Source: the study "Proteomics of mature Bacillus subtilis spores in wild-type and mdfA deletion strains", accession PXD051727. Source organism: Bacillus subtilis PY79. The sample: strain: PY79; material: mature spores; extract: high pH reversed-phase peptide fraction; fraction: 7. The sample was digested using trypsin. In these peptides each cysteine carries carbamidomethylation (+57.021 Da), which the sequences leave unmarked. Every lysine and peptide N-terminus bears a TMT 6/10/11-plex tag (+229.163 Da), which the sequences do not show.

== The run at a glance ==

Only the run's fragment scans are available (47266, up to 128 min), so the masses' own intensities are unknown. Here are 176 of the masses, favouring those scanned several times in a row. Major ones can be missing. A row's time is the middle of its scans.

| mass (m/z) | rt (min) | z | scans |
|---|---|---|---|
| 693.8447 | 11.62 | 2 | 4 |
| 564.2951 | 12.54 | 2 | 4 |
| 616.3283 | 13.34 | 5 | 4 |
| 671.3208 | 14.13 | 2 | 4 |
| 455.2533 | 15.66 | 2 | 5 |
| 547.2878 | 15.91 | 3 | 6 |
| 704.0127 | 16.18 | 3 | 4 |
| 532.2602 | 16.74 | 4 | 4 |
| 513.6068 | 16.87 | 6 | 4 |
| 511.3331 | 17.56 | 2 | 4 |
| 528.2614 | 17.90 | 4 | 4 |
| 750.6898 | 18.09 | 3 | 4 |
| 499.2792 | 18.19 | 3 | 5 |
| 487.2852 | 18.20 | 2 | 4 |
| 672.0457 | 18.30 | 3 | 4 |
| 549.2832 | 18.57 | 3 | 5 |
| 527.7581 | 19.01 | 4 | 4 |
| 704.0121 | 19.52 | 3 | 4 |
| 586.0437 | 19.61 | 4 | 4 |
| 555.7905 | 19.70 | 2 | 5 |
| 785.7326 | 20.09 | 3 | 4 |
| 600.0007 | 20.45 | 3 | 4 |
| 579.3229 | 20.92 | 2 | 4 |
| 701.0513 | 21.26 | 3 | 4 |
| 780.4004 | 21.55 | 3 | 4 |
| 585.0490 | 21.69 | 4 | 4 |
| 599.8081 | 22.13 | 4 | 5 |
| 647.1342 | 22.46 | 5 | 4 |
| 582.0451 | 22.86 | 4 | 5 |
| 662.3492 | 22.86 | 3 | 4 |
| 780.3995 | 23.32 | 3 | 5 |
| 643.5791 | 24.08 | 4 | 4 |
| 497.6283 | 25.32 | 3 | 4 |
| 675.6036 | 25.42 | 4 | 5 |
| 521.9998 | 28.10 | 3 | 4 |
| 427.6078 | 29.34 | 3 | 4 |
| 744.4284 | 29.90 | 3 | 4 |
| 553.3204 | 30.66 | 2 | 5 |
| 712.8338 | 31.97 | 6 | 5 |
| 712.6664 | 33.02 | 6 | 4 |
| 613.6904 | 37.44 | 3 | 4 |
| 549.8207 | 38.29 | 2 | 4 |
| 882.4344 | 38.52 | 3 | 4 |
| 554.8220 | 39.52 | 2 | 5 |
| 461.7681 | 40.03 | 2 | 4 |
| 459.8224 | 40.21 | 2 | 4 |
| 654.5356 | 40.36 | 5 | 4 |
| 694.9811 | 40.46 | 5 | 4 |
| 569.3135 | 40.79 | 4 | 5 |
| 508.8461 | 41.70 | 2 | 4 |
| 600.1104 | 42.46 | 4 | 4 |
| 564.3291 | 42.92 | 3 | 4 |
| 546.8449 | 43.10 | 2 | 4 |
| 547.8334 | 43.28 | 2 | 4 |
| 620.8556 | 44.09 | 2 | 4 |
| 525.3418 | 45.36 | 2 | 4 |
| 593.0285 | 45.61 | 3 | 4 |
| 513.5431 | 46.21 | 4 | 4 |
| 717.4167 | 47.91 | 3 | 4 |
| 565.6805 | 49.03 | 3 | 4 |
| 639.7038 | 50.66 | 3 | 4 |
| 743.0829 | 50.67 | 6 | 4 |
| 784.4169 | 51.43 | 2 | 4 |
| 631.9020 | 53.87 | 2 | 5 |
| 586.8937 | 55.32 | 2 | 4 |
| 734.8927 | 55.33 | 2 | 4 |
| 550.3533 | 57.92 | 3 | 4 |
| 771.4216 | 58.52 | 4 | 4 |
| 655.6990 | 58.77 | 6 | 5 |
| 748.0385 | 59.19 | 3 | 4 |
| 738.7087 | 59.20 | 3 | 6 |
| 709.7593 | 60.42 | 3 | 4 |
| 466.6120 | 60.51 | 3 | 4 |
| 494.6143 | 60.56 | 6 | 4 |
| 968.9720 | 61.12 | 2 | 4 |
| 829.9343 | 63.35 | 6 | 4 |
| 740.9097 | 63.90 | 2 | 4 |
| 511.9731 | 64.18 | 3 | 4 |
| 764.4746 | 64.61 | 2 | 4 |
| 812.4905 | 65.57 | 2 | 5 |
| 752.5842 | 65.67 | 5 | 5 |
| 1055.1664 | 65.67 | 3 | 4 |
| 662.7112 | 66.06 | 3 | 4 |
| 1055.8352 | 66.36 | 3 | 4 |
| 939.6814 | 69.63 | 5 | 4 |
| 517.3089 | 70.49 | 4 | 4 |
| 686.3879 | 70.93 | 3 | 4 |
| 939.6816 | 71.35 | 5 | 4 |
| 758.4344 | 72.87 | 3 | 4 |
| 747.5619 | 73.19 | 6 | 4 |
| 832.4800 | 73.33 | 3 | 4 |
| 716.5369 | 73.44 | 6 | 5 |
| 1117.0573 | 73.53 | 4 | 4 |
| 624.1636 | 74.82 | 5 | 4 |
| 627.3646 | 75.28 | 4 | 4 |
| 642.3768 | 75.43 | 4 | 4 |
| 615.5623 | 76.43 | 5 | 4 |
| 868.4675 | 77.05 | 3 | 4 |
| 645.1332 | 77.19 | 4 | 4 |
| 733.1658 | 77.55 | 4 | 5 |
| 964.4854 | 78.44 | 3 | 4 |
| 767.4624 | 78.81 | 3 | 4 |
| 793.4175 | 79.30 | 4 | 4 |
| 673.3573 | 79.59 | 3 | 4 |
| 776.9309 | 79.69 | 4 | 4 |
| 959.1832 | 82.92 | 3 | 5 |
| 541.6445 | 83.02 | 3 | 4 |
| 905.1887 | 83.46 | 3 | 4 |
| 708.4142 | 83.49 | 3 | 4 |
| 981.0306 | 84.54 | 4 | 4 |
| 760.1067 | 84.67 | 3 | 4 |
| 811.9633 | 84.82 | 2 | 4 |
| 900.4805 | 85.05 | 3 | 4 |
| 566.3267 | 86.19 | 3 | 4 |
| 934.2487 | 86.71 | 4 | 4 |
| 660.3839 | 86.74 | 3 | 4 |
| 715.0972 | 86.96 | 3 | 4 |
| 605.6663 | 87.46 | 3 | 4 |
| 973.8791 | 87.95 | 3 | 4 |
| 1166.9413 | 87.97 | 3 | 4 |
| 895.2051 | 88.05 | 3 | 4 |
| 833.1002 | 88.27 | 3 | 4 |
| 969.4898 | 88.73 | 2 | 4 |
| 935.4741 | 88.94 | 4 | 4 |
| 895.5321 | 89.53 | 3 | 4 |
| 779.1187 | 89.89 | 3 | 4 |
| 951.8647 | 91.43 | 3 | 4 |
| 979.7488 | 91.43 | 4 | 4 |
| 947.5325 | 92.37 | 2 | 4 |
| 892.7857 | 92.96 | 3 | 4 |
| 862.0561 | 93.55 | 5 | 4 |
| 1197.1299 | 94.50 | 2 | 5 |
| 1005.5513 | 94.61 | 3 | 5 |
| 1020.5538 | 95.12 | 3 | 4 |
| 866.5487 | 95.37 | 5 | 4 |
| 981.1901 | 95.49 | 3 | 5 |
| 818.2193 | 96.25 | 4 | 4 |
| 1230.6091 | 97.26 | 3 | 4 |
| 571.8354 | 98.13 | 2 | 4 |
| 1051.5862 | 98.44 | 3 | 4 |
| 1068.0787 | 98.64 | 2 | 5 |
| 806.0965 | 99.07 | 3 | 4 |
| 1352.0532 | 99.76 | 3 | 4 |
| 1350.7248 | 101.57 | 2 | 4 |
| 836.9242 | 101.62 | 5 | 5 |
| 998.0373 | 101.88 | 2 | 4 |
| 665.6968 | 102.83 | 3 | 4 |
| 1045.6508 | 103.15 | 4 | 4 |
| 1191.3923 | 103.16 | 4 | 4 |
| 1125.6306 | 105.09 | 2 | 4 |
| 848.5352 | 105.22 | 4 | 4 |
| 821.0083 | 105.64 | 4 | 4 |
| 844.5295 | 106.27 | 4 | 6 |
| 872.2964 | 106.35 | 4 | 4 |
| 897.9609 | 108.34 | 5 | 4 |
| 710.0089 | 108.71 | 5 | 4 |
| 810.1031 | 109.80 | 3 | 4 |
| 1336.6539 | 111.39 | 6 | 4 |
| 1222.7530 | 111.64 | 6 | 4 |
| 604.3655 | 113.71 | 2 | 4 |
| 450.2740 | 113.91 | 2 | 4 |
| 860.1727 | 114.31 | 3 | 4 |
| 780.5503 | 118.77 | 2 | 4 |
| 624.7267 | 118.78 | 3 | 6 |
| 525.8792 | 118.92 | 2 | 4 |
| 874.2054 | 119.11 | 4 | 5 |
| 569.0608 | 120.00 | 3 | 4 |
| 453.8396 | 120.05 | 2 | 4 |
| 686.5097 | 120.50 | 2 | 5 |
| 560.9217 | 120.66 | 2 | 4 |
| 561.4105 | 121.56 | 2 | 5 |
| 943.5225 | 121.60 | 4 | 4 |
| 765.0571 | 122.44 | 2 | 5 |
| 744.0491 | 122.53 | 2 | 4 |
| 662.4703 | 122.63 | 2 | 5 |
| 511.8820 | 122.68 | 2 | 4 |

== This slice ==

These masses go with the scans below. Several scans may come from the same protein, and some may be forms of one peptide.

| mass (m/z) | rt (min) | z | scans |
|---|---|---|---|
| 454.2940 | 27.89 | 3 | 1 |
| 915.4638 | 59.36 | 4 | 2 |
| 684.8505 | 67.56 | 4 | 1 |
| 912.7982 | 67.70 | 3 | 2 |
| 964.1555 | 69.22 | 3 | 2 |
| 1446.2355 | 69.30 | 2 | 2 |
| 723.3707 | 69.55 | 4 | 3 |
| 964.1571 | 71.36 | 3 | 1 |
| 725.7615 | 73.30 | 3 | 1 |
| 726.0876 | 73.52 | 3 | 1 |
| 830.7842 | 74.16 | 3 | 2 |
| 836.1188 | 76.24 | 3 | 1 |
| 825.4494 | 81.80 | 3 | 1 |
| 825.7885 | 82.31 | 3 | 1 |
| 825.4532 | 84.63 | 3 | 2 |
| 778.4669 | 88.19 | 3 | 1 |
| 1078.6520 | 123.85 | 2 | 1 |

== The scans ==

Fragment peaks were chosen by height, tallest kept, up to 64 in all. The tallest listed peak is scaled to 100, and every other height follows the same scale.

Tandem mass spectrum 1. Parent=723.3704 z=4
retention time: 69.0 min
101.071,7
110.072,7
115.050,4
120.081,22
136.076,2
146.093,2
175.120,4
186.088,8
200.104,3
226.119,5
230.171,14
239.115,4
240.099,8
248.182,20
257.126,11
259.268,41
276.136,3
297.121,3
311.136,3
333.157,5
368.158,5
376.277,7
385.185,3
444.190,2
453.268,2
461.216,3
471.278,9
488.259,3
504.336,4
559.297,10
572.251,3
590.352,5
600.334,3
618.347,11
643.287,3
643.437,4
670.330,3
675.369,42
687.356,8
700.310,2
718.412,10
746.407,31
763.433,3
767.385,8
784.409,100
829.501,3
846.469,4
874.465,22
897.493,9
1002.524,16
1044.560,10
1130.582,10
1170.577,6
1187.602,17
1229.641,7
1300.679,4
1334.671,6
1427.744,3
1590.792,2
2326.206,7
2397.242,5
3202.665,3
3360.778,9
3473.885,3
Fragment matches: y_8 = 784.409; b_5 = 675.369; b_6 = 746.407; b_7 = 874.465; imm. F = 120.081; b_10 = 1187.602; b_8 = 1002.524; intact tag = 230.171; int(QQ) = 257.126; b_4 = 618.347; y_6 = 559.297; b_9 = 1130.582; a_6 = 718.412; y_10 = 1044.560; y_9 = 897.493; b_3 = 471.278; int(QG) = 186.088; y_7 = 687.356; y_8-NH3 = 767.385; imm. Q = 101.071; y_12 = 1229.641; b_10-NH3 = 1170.577; b_11 = 1334.671; int(PQ) = 226.119; a_4 = 590.352; int(QGF) = 333.157; a_7 = 846.469; y_13 = 1300.679; y_1 = 175.120; b_4-H2O = 600.334; int(FQ) = 276.136; y_7-NH3 = 670.330; int(QQQ) = 385.185; y_5 = 488.259; int(QQGF) = 461.216; int(AQ) = 200.104; b_3-H2O = 453.268; b_13 = 1590.792
Potential peptides:
  GPSFGAQQQGFQQAGQFLPQANAGAR | 99%
Source protein: Uncharacterized protein YqfQ (yqfQ, P54474)

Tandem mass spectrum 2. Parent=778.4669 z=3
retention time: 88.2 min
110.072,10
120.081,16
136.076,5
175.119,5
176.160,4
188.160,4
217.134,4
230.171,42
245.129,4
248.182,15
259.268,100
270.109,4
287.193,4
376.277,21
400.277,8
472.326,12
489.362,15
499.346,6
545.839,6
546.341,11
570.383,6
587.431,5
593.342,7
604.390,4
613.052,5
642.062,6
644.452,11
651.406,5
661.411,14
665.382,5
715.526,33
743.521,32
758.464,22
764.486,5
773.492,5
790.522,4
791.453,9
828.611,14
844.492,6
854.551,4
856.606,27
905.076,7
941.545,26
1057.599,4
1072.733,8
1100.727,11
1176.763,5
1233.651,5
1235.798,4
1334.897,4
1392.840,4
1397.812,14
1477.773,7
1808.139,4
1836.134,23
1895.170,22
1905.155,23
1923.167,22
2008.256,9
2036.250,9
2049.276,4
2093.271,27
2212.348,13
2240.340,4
Fragment matches: intact tag = 230.171; a_3 = 715.526; b_3 = 743.521; b_4 = 856.606; y_9 = 941.545; imm. F = 120.081; a_4 = 828.611; y_4 = 472.326; b_2 = 644.452; b_6 = 1100.727; a_6 = 1072.733; y_13 = 1477.773; y_8 = 844.492; imm. Y = 136.076; b_1 = 587.431; y_11 = 1233.651; y_1 = 175.119; b_8 = 1392.840
Potential peptides:
  KGVIPFYEPGLSDAILR | 90%
Source protein: Putative UDP-glucose 6-dehydrogenase YtcA (ytcA, O34862)
Likely also present: GLVYEIFQK, charge 2, m/z 777.97; its peaks: y_1 = 376.277; b_2 = 400.277; b_3 = 499.346; y_3 = 651.406; y_4 = 764.486; b_5 = 791.453

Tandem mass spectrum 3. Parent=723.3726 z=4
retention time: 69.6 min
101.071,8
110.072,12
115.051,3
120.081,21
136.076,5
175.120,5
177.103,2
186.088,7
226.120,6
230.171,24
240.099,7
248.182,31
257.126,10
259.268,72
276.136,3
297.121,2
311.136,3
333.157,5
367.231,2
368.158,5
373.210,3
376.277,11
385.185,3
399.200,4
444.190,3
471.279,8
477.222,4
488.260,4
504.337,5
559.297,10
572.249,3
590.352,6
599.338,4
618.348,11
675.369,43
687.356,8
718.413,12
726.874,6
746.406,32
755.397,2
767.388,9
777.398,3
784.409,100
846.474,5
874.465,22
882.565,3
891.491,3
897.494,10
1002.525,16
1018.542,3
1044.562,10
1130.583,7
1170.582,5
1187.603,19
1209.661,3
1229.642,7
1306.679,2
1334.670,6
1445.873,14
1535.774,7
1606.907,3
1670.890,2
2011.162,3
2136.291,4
The same precursor as scan 1. Shared peaks include that scan's y_1, y_5, y_6, y_7, y_8, y_9, y_10 and y_12.
Fragment matches: y_8 = 784.409; b_5 = 675.369; b_6 = 746.406; intact tag = 230.171; b_7 = 874.465; imm. F = 120.081; b_10 = 1187.603; b_8 = 1002.525; a_6 = 718.413; b_4 = 618.348; y_6 = 559.297; int(QQ) = 257.126; y_10 = 1044.562; y_9 = 897.494; y_8-NH3 = 767.388; b_3 = 471.279; imm. Q = 101.071; y_7 = 687.356; b_9 = 1130.583; int(QG) = 186.088; y_12 = 1229.642; b_11 = 1334.670; int(PQ) = 226.120; a_4 = 590.352; b_10-NH3 = 1170.582; y_1 = 175.120; int(QGF) = 333.157; a_7 = 846.474; y_5 = 488.260; int(FQ) = 276.136; int(QQQ) = 385.185; a_11 = 1306.679
Potential peptides:
  GPSFGAQQQGFQQAGQFLPQANAGAR | 99%
Source protein: Uncharacterized protein YqfQ (yqfQ, P54474)

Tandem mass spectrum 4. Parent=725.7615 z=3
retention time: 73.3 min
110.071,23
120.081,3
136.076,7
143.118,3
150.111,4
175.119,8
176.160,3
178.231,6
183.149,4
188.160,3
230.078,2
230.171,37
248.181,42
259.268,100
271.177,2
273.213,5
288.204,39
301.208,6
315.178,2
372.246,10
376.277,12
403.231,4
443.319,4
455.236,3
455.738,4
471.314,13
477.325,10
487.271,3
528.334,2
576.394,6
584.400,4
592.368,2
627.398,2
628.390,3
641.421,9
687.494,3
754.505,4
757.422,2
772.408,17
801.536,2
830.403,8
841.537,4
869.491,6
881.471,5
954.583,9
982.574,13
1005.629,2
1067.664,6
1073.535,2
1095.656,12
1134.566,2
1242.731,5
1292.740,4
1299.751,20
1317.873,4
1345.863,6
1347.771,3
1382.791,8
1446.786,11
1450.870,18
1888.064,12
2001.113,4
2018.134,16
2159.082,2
Fragment matches: y_2 = 288.204; intact tag = 230.171; b_3 = 471.314; b_14 = 1888.064; b_2 = 372.246; b_5 = 641.421; y_1 = 175.119; y_7 = 830.403; b_1 = 301.208; b_9 = 1345.863; a_1 = 273.213; b_4 = 584.400; a_9 = 1317.873; a_3 = 443.319; b_6 = 754.505; b_7 = 841.537; y_3 = 403.231; imm. F = 120.081; y_2-NH3 = 271.177; int(SFK) = 592.368
Potential peptides:
  AAVLGISFKPNTDDIR | 90%
Source protein: Putative UDP-glucose 6-dehydrogenase YtcA (ytcA, O34862)

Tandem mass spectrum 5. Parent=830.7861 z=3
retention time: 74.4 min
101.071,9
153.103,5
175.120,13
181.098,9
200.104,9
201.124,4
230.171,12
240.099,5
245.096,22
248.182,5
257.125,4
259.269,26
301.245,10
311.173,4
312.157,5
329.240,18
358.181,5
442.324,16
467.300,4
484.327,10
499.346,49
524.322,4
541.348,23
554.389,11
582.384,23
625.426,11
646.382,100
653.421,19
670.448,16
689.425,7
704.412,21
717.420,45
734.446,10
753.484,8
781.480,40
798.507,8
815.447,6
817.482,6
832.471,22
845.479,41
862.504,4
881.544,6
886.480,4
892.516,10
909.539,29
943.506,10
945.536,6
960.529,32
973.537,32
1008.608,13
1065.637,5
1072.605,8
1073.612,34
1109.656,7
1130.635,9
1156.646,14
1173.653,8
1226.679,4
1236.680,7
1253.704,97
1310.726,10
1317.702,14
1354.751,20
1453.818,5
Fragment matches: b_4 = 646.382; y_11-CH4SO = 1253.704; b_3 = 499.346; b_5 = 717.420; b_6 = 845.479; b_6-CH4SO = 781.480; y_9 = 1073.612; b_7 = 973.537; y_8 = 960.529; b_7-CH4SO = 909.539; y_5 = 541.348; b_4-CH4SO = 582.384; y_7 = 832.471; int(PM(ox)) = 245.096; y_6 = 704.412; y_12-CH4SO = 1354.751; b_5-CH4SO = 653.421; b_1 = 329.240; b_2 = 442.324; y_11 = 1317.702; y_10-CH4SO = 1156.646; y_1 = 175.120; b_8-CH4SO = 1008.608; intact tag = 230.171; y_8-NH3 = 943.506; a_1 = 301.245; y_4 = 484.327; int(AQ) = 200.104; imm. Q = 101.071; b_8 = 1072.605; b_9 = 1173.653; a_5 = 689.425; b_9-CH4SO = 1109.656; y_7-NH3 = 815.447; a_7 = 945.536; a_6 = 817.482; y_13-CH4SO = 1453.818; int(PM(ox)I) = 358.181; y_5-NH3 = 524.322; int(QQ) = 257.125; y_4-NH3 = 467.300; int(VT) = 201.124
Potential peptides:
  VLGM(ox)AQQVTPM(ox)IQQYGPLVR | 99%
Source protein: Uncharacterized protein YqfQ (yqfQ, P54474)

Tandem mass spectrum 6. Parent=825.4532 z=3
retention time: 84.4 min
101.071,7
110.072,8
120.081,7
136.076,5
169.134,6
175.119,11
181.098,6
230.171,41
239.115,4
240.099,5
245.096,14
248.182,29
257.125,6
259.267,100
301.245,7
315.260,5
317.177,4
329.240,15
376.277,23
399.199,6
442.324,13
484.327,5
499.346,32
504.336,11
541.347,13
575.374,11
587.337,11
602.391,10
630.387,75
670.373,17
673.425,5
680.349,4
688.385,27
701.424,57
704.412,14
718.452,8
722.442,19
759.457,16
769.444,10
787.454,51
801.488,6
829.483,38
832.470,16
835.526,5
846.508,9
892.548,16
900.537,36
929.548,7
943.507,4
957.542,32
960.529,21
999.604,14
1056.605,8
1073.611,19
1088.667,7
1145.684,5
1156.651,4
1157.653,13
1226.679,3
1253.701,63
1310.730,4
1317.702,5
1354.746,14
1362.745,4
Relative to scan 5, the neutral mass is about 16.00 Da lighter. Shared peaks include that scan's y_1, y_4, y_5, y_6, y_7, y_8, y_9 and y_11. Shifted by that mass: that scan's b_4 to 630.387, b_5 to 701.424, b_6 to 829.483, b_7 to 957.542, b_8 to 1056.605.
Fragment matches: b_4 = 630.387; y_11-CH4SO = 1253.701; b_5 = 701.424; intact tag = 230.171; b_6 = 829.483; b_3 = 499.346; b_7 = 957.542; y_8 = 960.529; y_9 = 1073.611; y_7 = 832.470; b_1 = 329.240; y_12-CH4SO = 1354.746; y_6 = 704.412; y_5 = 541.347; b_9 = 1157.653; b_2 = 442.324; y_1 = 175.119; a_4 = 602.391; b_8 = 1056.605; a_7 = 929.548; a_1 = 301.245; imm. Q = 101.071; a_6 = 801.488; a_5 = 673.425; y_4 = 484.327; imm. Y = 136.076; y_11 = 1317.702; y_10-CH4SO = 1156.651; y_8-NH3 = 943.507
Potential peptides:
  VLGMAQQVTPM(ox)IQQYGPLVR | 99%
Source protein: Uncharacterized protein YqfQ (yqfQ, P54474)

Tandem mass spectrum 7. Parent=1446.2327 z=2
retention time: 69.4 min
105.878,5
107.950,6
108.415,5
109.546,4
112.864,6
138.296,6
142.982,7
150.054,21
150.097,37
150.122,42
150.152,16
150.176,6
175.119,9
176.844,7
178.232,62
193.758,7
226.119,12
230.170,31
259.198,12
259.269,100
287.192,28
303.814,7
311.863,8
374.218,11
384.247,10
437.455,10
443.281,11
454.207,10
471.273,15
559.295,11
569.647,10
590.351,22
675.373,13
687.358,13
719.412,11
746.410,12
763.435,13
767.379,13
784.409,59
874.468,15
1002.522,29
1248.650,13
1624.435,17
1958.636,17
Fragment matches: y_8 = 784.409; intact tag = 230.170; b_8 = 1002.522; b_1 = 287.192; b_7 = 874.468; b_3 = 471.273; y_7 = 687.358; b_5 = 675.373; y_8-NH3 = 767.379; b_6 = 746.410; a_1 = 259.198; y_6 = 559.295; a_3 = 443.281; y_4 = 374.218; b_2 = 384.247; y_1 = 175.119
Potential peptides:
  GPSFGAQQQGFQQAGQFLPQANAGAR selected as M+1 | 85%
Source protein: Uncharacterized protein YqfQ (yqfQ, P54474)

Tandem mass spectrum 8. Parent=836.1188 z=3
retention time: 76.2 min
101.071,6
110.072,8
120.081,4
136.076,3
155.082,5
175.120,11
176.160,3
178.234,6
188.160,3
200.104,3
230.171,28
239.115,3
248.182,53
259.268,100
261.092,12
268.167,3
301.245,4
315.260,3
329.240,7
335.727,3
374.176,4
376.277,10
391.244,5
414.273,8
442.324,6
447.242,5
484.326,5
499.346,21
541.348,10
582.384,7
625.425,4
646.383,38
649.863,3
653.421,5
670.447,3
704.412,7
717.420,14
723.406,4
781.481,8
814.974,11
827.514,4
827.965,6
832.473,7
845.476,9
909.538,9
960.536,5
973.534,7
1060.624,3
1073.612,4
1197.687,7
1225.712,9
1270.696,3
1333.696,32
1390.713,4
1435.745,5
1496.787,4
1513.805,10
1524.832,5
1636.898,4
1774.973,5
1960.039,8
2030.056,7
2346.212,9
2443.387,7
Against scan 5, this peptide measures about 16.00 Da heavier. Recurring here: scan 5's b_7, y_1, y_4, y_5, y_6, y_7, y_8 and y_9. Shifted by that mass: that scan's y_11 to 1333.696.
Fragment matches: b_4 = 646.383; y_11 = 1333.696; intact tag = 230.171; b_3 = 499.346; b_5 = 717.420; y_1 = 175.120; y_5 = 541.348; b_6 = 845.476; b_7-CH4SO = 909.538; b_6-CH4SO = 781.481; b_1 = 329.240; b_4-CH4SO = 582.384; b_7 = 973.534; y_7 = 832.473; y_6 = 704.412; b_2 = 442.324; imm. Q = 101.071; y_4 = 484.326; b_5-CH4SO = 653.421; y_8 = 960.536; y_9 = 1073.612; a_1 = 301.245; int(PM(diox)I) = 374.176; imm. Y = 136.076; b_10 = 1270.696; int(GPL) = 268.167
Potential peptides:
  VLGM(ox)AQQVTPM(diox)IQQYGPLVR | 90%
Source protein: Uncharacterized protein YqfQ (yqfQ, P54474)

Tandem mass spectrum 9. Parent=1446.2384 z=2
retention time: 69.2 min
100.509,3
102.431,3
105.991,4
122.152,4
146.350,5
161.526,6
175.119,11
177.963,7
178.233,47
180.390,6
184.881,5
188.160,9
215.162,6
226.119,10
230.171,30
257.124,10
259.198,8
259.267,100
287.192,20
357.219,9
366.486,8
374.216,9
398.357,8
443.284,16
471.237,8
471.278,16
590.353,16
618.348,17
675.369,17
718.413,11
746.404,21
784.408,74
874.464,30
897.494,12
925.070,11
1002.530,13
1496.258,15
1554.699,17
Fragment matches: y_8 = 784.408; b_7 = 874.464; intact tag = 230.171; b_6 = 746.404; b_1 = 287.192; b_4 = 618.348; b_5 = 675.369; a_3 = 443.284; b_3 = 471.278; a_4 = 590.353; b_8 = 1002.530; y_9 = 897.494; y_1 = 175.119; a_6 = 718.413; int(QQ) = 257.124; int(PQ) = 226.119; y_4 = 374.216; y_5-NH3 = 471.237; a_1 = 259.198
Potential peptides:
  GPSFGAQQQGFQQAGQFLPQANAGAR selected as M+1 | 85%
Source protein: Uncharacterized protein YqfQ (yqfQ, P54474)

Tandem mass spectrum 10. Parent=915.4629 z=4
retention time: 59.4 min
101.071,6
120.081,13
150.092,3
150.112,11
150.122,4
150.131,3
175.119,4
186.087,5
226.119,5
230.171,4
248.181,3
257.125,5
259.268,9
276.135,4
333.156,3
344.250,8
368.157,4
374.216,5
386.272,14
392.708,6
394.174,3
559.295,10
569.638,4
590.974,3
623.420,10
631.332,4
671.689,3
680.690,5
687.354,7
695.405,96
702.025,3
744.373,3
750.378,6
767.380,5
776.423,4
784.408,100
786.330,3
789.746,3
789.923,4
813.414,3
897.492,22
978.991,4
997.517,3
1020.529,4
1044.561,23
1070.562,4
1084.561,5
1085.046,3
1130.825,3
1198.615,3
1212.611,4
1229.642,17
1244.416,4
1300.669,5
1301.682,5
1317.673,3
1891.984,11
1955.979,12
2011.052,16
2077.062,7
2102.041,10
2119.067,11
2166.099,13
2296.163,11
Compared with scan 3, this peptide measures about 768.36 Da heavier. Shared peaks include scan 3's y_1, y_6, y_7, y_8, y_9, y_10 and y_12. Moved by the same mass: that scan's b_10 to 1955.979 (b_16 here).
Fragment matches: y_8 = 784.408; b_4 = 695.405; y_10 = 1044.561; y_9 = 897.492; y_12 = 1229.642; b_1 = 386.272; imm. F = 120.081; b_16 = 1955.979; b_16-CH4SO = 1891.984; y_6 = 559.295; y_7 = 687.354; y_8(2+) = 392.708; imm. Q = 101.071; int(PQ) = 226.119; y_8-NH3 = 767.380; y_13 isotope = 1301.682; int(QQ) = 257.125; y_13 = 1300.669; int(QG) = 186.087; y_4 = 374.216; y_12-NH3 = 1212.611; y_1 = 175.119; int(FQ) = 276.135; intact tag = 230.171; int(QGF) = 333.156; b_14(3+) = 590.974; b_18(3+) = 744.373; b_13-NH3(2+) = 813.414
Potential peptides:
  RPPN(deam)M(ox)RGPSFGAQQQGFQQAGQFLPQANAGAR | 80%
Source protein: Uncharacterized protein YqfQ (yqfQ, P54474), if the peptide is right

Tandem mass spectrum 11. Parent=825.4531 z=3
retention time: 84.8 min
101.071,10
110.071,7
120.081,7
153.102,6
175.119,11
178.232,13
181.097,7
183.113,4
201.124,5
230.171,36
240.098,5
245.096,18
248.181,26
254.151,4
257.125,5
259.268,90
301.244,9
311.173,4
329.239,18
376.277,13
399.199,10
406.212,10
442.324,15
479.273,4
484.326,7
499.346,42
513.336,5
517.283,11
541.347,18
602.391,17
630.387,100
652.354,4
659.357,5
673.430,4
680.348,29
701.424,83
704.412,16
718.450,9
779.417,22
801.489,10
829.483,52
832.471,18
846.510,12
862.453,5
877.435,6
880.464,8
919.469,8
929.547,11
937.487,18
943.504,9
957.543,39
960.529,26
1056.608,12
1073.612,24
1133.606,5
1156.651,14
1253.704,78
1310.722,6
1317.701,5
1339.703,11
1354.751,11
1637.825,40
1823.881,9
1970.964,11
The same precursor as scan 6 and at about the same time. The peaks in common include scan 6's y_1, y_4, y_5, y_6, y_7, y_8, y_9 and y_11.
Fragment matches: b_4 = 630.387; b_5 = 701.424; y_11-CH4SO = 1253.704; b_6 = 829.483; b_3 = 499.346; b_7 = 957.543; intact tag = 230.171; y_8 = 960.529; y_9 = 1073.612; y_5 = 541.347; y_7 = 832.471; b_1 = 329.239; int(PM(ox)) = 245.096; a_4 = 602.391; y_6 = 704.412; b_2 = 442.324; y_10-CH4SO = 1156.651; b_8 = 1056.608; y_1 = 175.119; a_7 = 929.547; y_12-CH4SO = 1354.751; imm. Q = 101.071; a_6 = 801.489; y_8-NH3 = 943.504; a_1 = 301.244; y_4 = 484.326; int(QQ) = 257.125; y_11(2+) = 659.357; y_11 = 1317.701; int(VT) = 201.124; int(VT-H2O) = 183.113; a_5 = 673.430
Potential peptides:
  VLGMAQQVTPM(ox)IQQYGPLVR | 99%
Source protein: Uncharacterized protein YqfQ (yqfQ, P54474)

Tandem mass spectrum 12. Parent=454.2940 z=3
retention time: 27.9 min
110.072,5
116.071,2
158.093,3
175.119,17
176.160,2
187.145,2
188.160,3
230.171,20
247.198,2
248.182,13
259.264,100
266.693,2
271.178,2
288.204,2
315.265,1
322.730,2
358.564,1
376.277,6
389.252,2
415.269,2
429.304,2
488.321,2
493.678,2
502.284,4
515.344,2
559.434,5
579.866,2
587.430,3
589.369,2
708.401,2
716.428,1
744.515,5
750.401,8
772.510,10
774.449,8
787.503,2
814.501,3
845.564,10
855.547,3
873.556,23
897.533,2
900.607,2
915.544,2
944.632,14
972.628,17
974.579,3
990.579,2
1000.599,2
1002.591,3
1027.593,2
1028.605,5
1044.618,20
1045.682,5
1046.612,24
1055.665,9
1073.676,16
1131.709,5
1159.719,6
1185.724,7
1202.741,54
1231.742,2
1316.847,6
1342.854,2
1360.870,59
Fragment matches: prec = 1360.870; b_4 = 873.556; intact tag = 230.171; b_5 = 972.628; y_1 = 175.119; b_6 = 1073.676; a_5 = 944.632; a_4 = 845.564; b_3 = 772.510; b_6-H2O = 1055.665; y_7 = 774.449; a_6 = 1045.682; a_3 = 744.515; a_1 = 559.434; b_4-H2O = 855.547; y_1-NH3 = 158.093; b_1 = 587.430; y_5 = 589.369; y_3 = 389.252; y_4 = 488.321; y_2-NH3 = 271.178; y_2 = 288.204; b_2(2+) = 322.730
Potential peptides:
  KGQTVTIR | 99%
Source protein: Sensor histidine kinase YclK (yclK, P94414)

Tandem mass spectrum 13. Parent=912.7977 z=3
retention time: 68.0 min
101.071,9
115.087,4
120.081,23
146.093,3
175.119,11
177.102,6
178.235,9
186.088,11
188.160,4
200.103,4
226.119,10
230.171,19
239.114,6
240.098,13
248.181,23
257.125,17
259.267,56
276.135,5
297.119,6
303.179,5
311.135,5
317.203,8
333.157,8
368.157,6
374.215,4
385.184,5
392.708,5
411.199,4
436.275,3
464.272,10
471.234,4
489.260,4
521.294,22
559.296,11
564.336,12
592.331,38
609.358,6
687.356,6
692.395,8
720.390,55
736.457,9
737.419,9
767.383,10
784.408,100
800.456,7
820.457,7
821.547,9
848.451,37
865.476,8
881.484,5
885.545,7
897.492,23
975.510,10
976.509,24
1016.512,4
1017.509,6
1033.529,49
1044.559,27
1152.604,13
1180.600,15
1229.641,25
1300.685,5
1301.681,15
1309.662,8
Relative to scan 1, the neutral mass is about 154.08 Da lighter. Shared peaks include that scan's y_1, y_6, y_7, y_8, y_9, y_10, y_12 and y_13. Shifted by that mass: scan 1's b_3 to 317.203 (b_1 here), b_4 to 464.272 (b_2 here), b_5 to 521.294 (b_3 here), b_6 to 592.331 (b_4 here), b_7 to 720.390 (b_5 here).
Fragment matches: y_8 = 784.408; b_5 = 720.390; b_8 = 1033.529; b_4 = 592.331; b_6 = 848.451; y_10 = 1044.559; y_12 = 1229.641; b_7 = 976.509; imm. F = 120.081; y_9 = 897.492; b_3 = 521.294; intact tag = 230.171; int(QQ) = 257.125; b_9 = 1180.600; a_9 = 1152.604; a_4 = 564.336; y_1 = 175.119; y_6 = 559.296; int(QG) = 186.088; y_8-NH3 = 767.383; b_2 = 464.272; int(PQ) = 226.119; imm. Q = 101.071; int(QGF) = 333.157; a_5 = 692.395; b_1 = 317.203; a_6 = 820.457; y_7 = 687.356; int(FQ) = 276.135; int(QQQ) = 385.184; y_13 = 1300.685; y_3 = 303.179; y_8(2+) = 392.708; y_4 = 374.215; b_8-NH3 = 1016.512; int(PQAN) = 411.199; int(AQ) = 200.103; y_5-NH3 = 471.234; a_2 = 436.275
Potential peptides:
  SFGAQQQGFQQAGQFLPQANAGAR | 99%
Source protein: Uncharacterized protein YqfQ (yqfQ, P54474)

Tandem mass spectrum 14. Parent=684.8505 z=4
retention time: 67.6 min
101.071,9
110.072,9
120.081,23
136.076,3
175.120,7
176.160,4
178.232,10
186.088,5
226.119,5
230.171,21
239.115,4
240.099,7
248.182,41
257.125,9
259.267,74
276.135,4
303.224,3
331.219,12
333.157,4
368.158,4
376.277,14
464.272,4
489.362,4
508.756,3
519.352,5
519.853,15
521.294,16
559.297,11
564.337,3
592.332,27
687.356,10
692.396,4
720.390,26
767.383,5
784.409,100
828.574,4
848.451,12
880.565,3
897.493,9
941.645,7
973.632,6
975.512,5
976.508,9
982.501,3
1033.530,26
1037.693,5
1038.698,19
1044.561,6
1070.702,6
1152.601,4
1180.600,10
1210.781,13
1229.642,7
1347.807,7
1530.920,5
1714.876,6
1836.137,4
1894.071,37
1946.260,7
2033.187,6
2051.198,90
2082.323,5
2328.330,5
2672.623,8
The same neutral mass as scan 13, in a different charge state and at about the same time. Shared peaks include that scan's b_9, y_1, y_6, y_7, y_8, y_9, y_10 and y_12.
Fragment matches: y_8 = 784.409; b_4 = 592.332; b_8 = 1033.530; b_5 = 720.390; imm. F = 120.081; intact tag = 230.171; b_3 = 521.294; b_6 = 848.451; y_6 = 559.297; y_7 = 687.356; b_9 = 1180.600; imm. Q = 101.071; b_7 = 976.508; y_9 = 897.493; int(GAQ) = 257.125; y_1 = 175.120; y_12 = 1229.642; y_10 = 1044.561; y_8-NH3 = 767.383; int(QGF) = 333.157; a_5 = 692.396; int(FGA) = 276.135; b_2 = 464.272; a_9 = 1152.601; a_4 = 564.337
Potential peptides:
  SFGAQQQGFQQAGQFLPQANAGAR | 99%
Source protein: Uncharacterized protein YqfQ (yqfQ, P54474)

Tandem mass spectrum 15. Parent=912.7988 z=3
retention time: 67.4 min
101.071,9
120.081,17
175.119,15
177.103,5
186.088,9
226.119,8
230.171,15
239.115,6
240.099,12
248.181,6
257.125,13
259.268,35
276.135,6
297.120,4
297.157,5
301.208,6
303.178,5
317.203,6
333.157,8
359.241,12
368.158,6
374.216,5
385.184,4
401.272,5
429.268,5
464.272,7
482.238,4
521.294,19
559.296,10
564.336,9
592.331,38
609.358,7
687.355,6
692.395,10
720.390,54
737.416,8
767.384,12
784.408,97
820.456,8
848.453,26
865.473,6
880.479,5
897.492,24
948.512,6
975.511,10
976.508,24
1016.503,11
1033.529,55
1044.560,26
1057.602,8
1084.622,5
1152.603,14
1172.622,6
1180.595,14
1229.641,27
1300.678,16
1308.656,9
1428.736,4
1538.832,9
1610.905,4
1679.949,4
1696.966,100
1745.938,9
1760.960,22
The same neutral mass as scan 14, in a different charge state and at about the same time. Recurring here: scan 14's b_9, y_1, y_6, y_7, y_8, y_9, y_10 and y_12.
Fragment matches: y_8 = 784.408; b_8 = 1033.529; b_5 = 720.390; b_4 = 592.331; y_12 = 1229.641; b_6 = 848.453; y_10 = 1044.560; b_7 = 976.508; y_9 = 897.492; b_3 = 521.294; imm. F = 120.081; y_13 = 1300.678; intact tag = 230.171; y_1 = 175.119; b_9 = 1180.595; a_9 = 1152.603; int(QQ) = 257.125; y_8-NH3 = 767.384; b_8-NH3 = 1016.503; a_5 = 692.395; y_6 = 559.296; imm. Q = 101.071; int(QG) = 186.088; b_10 = 1308.656; a_4 = 564.336; int(PQ) = 226.119; a_6 = 820.456; int(QGF) = 333.157; b_2 = 464.272; b_1 = 317.203; y_7 = 687.355; y_11 = 1172.622; a_7 = 948.512; int(FQ) = 276.135; int(PQA) = 297.157; y_4 = 374.216; y_3 = 303.178; y_14 = 1428.736; int(PQANA) = 482.238; int(QQQ) = 385.184
Potential peptides:
  SFGAQQQGFQQAGQFLPQANAGAR | 99%
Source protein: Uncharacterized protein YqfQ (yqfQ, P54474)

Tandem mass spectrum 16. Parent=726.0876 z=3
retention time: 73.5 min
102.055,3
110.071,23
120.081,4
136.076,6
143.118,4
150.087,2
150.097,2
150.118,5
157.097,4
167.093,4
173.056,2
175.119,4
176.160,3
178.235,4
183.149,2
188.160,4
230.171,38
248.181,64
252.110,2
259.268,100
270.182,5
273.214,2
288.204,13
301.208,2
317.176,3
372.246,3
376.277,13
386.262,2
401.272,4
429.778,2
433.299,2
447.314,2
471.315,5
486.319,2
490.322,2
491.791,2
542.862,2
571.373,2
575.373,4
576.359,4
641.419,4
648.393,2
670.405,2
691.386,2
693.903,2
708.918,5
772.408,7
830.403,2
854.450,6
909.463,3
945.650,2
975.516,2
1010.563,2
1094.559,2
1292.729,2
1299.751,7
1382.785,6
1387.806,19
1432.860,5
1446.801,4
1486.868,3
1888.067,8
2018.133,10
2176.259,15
Fragment matches: intact tag = 230.171; y_2 = 288.204; b_14 = 1888.067; b_3 = 471.315; b_5 = 641.419; y_1 = 175.119; imm. F = 120.081; b_2 = 372.246; b_1 = 301.208; y_7 = 830.403; a_1 = 273.214
Potential peptides:
  AAVLGISFKPNTDDIR selected as M+1 | 75%
Source protein: Putative UDP-glucose 6-dehydrogenase YtcA (ytcA, O34862), if the peptide is right

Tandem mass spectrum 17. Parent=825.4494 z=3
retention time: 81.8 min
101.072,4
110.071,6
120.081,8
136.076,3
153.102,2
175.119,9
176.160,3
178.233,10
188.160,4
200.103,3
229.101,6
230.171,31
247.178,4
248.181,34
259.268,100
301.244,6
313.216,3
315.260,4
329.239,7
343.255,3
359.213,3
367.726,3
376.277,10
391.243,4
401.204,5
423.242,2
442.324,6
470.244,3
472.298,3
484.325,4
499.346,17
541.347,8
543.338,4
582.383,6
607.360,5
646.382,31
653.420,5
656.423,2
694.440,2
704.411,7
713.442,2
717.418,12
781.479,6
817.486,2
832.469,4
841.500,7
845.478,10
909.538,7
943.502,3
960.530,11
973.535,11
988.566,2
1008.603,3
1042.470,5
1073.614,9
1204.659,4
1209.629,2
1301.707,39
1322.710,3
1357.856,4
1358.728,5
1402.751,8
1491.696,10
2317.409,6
Same precursor as scan 11, but 3 min earlier. A modification may sit on another residue here, which would move the fragments between the two sites. Shared peaks include that scan's b_3, y_1, y_4, y_5, y_6, y_7, y_8 and y_9.
Fragment matches: y_11 = 1301.707; b_4 = 646.382; intact tag = 230.171; b_3 = 499.346; b_5 = 717.418; b_7 = 973.535; y_8 = 960.530; b_6 = 845.478; y_9 = 1073.614; y_1 = 175.119; y_5 = 541.347; y_12 = 1402.751; b_1 = 329.239; b_7-CH4SO = 909.538; y_6 = 704.411; b_2 = 442.324; b_6-CH4SO = 781.479; a_1 = 301.244; b_4-CH4SO = 582.383; b_5-CH4SO = 653.420; y_7 = 832.469; imm. Q = 101.072; y_4 = 484.325; y_10 = 1204.659; y_8-NH3 = 943.502; imm. Y = 136.076; int(PMIQ) = 470.244; b_8-CH4SO = 1008.603; a_6 = 817.486
Potential peptides:
  VLGM(ox)AQQVTPMIQQYGPLVR | 99%
Source protein: Uncharacterized protein YqfQ (yqfQ, P54474)

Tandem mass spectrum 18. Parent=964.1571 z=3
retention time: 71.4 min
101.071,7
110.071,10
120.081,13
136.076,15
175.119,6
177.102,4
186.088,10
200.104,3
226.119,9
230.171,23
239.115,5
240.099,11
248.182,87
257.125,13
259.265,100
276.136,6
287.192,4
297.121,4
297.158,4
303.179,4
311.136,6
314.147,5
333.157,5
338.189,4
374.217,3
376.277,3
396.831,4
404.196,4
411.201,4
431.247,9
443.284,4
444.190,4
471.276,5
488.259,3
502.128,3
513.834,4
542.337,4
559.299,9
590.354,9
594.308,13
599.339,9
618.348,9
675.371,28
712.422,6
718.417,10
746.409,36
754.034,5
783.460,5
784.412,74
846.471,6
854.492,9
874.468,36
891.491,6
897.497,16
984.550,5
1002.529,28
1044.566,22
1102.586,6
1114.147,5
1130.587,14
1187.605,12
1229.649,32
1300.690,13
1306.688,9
Same neutral mass as scan 1, at another charge, but 2 min later. The peaks in common include scan 1's y_1, y_5, y_6, y_8, y_9, y_10, y_12 and y_13.
Fragment matches: y_8 = 784.412; b_6 = 746.409; b_7 = 874.468; y_12 = 1229.649; b_8 = 1002.529; b_5 = 675.371; intact tag = 230.171; y_10 = 1044.566; y_9 = 897.497; b_9 = 1130.587; y_13 = 1300.690; int(QQ) = 257.125; imm. F = 120.081; b_10 = 1187.605; a_6 = 718.417; int(QG) = 186.088; b_4 = 618.348; int(PQ) = 226.119; y_6 = 559.299; a_4 = 590.354; imm. Q = 101.071; y_1 = 175.119; a_7 = 846.471; a_9 = 1102.586; int(FQ) = 276.136; b_3 = 471.276; int(QGF) = 333.157; int(QQG) = 314.147; int(PQAN) = 411.201; b_1 = 287.192; a_3 = 443.284; int(FQQ) = 404.196; int(PQA) = 297.158; y_3 = 303.179; y_4 = 374.217; int(AQ) = 200.104; y_5 = 488.259
Potential peptides:
  GPSFGAQQQGFQQAGQFLPQANAGAR | 99%
Source protein: Uncharacterized protein YqfQ (yqfQ, P54474)

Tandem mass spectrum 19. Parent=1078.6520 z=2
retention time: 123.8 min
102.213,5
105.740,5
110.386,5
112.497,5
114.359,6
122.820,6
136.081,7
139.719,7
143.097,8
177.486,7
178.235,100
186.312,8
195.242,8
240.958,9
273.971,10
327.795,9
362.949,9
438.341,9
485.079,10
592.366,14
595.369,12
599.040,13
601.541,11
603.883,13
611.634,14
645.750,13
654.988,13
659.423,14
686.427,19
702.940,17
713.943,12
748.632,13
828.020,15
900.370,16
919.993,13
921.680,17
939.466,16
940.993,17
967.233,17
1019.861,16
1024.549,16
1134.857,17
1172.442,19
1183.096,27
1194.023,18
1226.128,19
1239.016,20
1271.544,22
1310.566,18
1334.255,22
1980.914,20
Fragment matches: none
Potential peptides: no peptide assigned

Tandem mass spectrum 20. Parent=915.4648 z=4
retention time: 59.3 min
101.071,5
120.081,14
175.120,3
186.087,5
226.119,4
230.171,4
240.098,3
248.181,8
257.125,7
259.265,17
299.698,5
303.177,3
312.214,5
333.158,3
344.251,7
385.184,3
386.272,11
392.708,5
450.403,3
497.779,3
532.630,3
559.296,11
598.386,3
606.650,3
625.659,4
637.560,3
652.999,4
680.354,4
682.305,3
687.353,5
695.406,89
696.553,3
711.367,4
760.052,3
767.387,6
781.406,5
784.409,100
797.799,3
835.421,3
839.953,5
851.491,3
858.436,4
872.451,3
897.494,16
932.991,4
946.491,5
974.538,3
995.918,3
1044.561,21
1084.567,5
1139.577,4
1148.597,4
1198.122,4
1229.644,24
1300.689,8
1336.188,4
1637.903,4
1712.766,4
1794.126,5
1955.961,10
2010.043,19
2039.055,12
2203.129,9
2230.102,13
Against scan 3, the neutral mass is about 768.37 Da heavier. The peaks in common include scan 3's y_1, y_6, y_7, y_8, y_9, y_10 and y_12. Moved by the same mass: scan 3's b_10 to 1955.961 (b_16 here).
Fragment matches: y_8 = 784.409; b_4 = 695.406; y_12 = 1229.644; y_10 = 1044.561; y_9 = 897.494; imm. F = 120.081; b_17-CH4SO = 2039.055; y_6 = 559.296; b_1 = 386.272; b_16 = 1955.961; y_13 = 1300.689; int(QQ) = 257.125; y_8-NH3 = 767.387; y_7 = 687.353; y_8(2+) = 392.708; imm. Q = 101.071; int(QG) = 186.087; int(PQ) = 226.119; intact tag = 230.171; y_3 = 303.177; int(QQQ) = 385.184; y_1 = 175.120; int(QGF) = 333.158
Potential peptides:
  RPPN(deam)M(ox)RGPSFGAQQQGFQQAGQFLPQANAGAR | 60%
  RPPNM(ox)RGPSFGAQQQGFQQAGQFLPQANAGAR selected as M+1 | 20%
A deamidated peptide is hard to tell from a heavier isotope of the unmodified one.
Source protein: Uncharacterized protein YqfQ (yqfQ, P54474)

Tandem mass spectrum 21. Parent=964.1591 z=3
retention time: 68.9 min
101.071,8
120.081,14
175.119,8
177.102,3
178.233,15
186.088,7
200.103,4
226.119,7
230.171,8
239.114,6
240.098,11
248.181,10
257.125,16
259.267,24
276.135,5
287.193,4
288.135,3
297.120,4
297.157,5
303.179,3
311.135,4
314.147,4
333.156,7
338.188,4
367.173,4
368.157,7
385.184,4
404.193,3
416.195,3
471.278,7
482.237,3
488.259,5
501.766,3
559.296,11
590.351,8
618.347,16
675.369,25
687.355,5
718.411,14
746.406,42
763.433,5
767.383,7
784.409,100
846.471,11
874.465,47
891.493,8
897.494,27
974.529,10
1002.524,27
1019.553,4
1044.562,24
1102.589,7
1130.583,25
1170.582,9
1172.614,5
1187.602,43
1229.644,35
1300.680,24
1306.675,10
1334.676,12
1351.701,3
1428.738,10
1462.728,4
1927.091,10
The same neutral mass as scan 1, at another charge and at about the same time. Shared peaks include that scan's y_5, y_6, y_7, y_8, y_9, y_10, y_12 and y_13.
Fragment matches: y_8 = 784.409; b_7 = 874.465; b_10 = 1187.602; b_6 = 746.406; y_12 = 1229.644; b_8 = 1002.524; y_9 = 897.494; b_5 = 675.369; b_9 = 1130.583; y_10 = 1044.562; y_13 = 1300.680; int(QQ) = 257.125; b_4 = 618.347; a_6 = 718.411; imm. F = 120.081; b_11 = 1334.676; a_7 = 846.471; y_6 = 559.296; y_14 = 1428.738; a_11 = 1306.675; a_8 = 974.529; b_10-NH3 = 1170.582; a_4 = 590.351; intact tag = 230.171; imm. Q = 101.071; y_1 = 175.119; y_8-NH3 = 767.383; b_3 = 471.278; int(QG) = 186.088; int(PQ) = 226.119; int(QGF) = 333.156; a_9 = 1102.589; int(FQ) = 276.135; y_11 = 1172.614; y_5 = 488.259; int(PQA) = 297.157; y_7 = 687.355; b_12 = 1462.728; int(AQ) = 200.103; b_1 = 287.193; int(QQG) = 314.147; int(QQQ) = 385.184; y_3 = 303.179; int(PQANA) = 482.237; int(FQQ) = 404.193
Potential peptides:
  GPSFGAQQQGFQQAGQFLPQANAGAR | 99%
Source protein: Uncharacterized protein YqfQ (yqfQ, P54474)

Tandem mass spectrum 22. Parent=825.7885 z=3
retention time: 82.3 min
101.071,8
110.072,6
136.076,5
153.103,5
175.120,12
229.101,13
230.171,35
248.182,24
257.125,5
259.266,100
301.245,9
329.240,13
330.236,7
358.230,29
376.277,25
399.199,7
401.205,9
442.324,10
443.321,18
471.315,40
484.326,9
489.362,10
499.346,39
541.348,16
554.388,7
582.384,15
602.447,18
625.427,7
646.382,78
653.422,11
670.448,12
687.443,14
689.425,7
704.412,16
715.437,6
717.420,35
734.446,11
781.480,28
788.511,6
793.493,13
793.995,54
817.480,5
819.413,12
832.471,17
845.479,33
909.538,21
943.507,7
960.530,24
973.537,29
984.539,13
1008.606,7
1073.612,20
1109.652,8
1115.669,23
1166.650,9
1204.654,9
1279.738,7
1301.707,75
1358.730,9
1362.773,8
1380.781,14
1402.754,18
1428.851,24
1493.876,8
Fragment matches: b_4 = 646.382; y_11 = 1301.707; b_3 = 499.346; intact tag = 230.171; b_5 = 717.420; b_6 = 845.479; b_7 = 973.537; b_6-CH4SO = 781.480; y_8 = 960.530; b_7-CH4SO = 909.538; y_9 = 1073.612; y_12 = 1402.754; y_7 = 832.471; y_5 = 541.348; y_6 = 704.412; b_4-CH4SO = 582.384; b_1 = 329.240; y_1 = 175.120; b_5-CH4SO = 653.422; b_2 = 442.324; y_4 = 484.326; a_1 = 301.245; y_10 = 1204.654; imm. Q = 101.071; b_9-CH4SO = 1109.652; y_8-NH3 = 943.507; b_8-CH4SO = 1008.606; a_5 = 689.425; a_6 = 817.480; imm. Y = 136.076
Potential peptides:
  VLGM(ox)AQQVTPMIQQYGPLVR selected as M+1 | 99%
Source protein: Uncharacterized protein YqfQ (yqfQ, P54474)

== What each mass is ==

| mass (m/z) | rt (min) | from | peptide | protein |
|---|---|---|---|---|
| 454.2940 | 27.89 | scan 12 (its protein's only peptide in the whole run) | KGQTVTIR | yclK (rests on one peptide) |
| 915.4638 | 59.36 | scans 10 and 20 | RPPN(deam)M(ox)RGPSFGAQQQGFQQAGQFLPQANAGAR (uncertain) | yqfQ, if the peptide is right |
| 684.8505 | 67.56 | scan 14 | SFGAQQQGFQQAGQFLPQANAGAR | yqfQ |
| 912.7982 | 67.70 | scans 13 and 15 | SFGAQQQGFQQAGQFLPQANAGAR | yqfQ |
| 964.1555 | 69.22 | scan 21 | GPSFGAQQQGFQQAGQFLPQANAGAR | yqfQ |
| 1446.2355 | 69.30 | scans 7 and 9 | GPSFGAQQQGFQQAGQFLPQANAGAR selected as M+1 | yqfQ |
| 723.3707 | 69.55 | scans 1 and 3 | GPSFGAQQQGFQQAGQFLPQANAGAR | yqfQ |
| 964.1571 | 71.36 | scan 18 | GPSFGAQQQGFQQAGQFLPQANAGAR | yqfQ |
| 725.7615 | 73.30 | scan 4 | AAVLGISFKPNTDDIR | ytcA |
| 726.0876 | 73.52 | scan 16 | AAVLGISFKPNTDDIR selected as M+1 (uncertain) | ytcA, if the peptide is right |
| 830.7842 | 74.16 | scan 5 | VLGM(ox)AQQVTPM(ox)IQQYGPLVR | yqfQ |
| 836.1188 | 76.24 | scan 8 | VLGM(ox)AQQVTPM(diox)IQQYGPLVR | yqfQ |
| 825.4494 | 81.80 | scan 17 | VLGM(ox)AQQVTPMIQQYGPLVR | yqfQ |
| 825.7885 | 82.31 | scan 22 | VLGM(ox)AQQVTPMIQQYGPLVR selected as M+1 | yqfQ |
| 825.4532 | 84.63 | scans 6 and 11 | VLGMAQQVTPM(ox)IQQYGPLVR | yqfQ |
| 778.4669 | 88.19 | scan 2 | KGVIPFYEPGLSDAILR | ytcA |
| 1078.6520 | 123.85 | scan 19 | unknown | - |

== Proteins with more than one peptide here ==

- Scans 1, 3, 5, 6, 7, 8, 9, 11, 13, 14, 15, 17, 18, 20, 21 and 22: 4 peptides of Uncharacterized protein YqfQ (yqfQ, P54474). These scans cover residues 29-60 and 126-145 of its 247 residues. Scan 10 may belong here too.
- Scans 2 and 4: 2 peptides of Putative UDP-glucose 6-dehydrogenase YtcA (ytcA, O34862). These scans cover residues 41-57 and 311-326 of its 428 residues. Scan 16 may belong here too.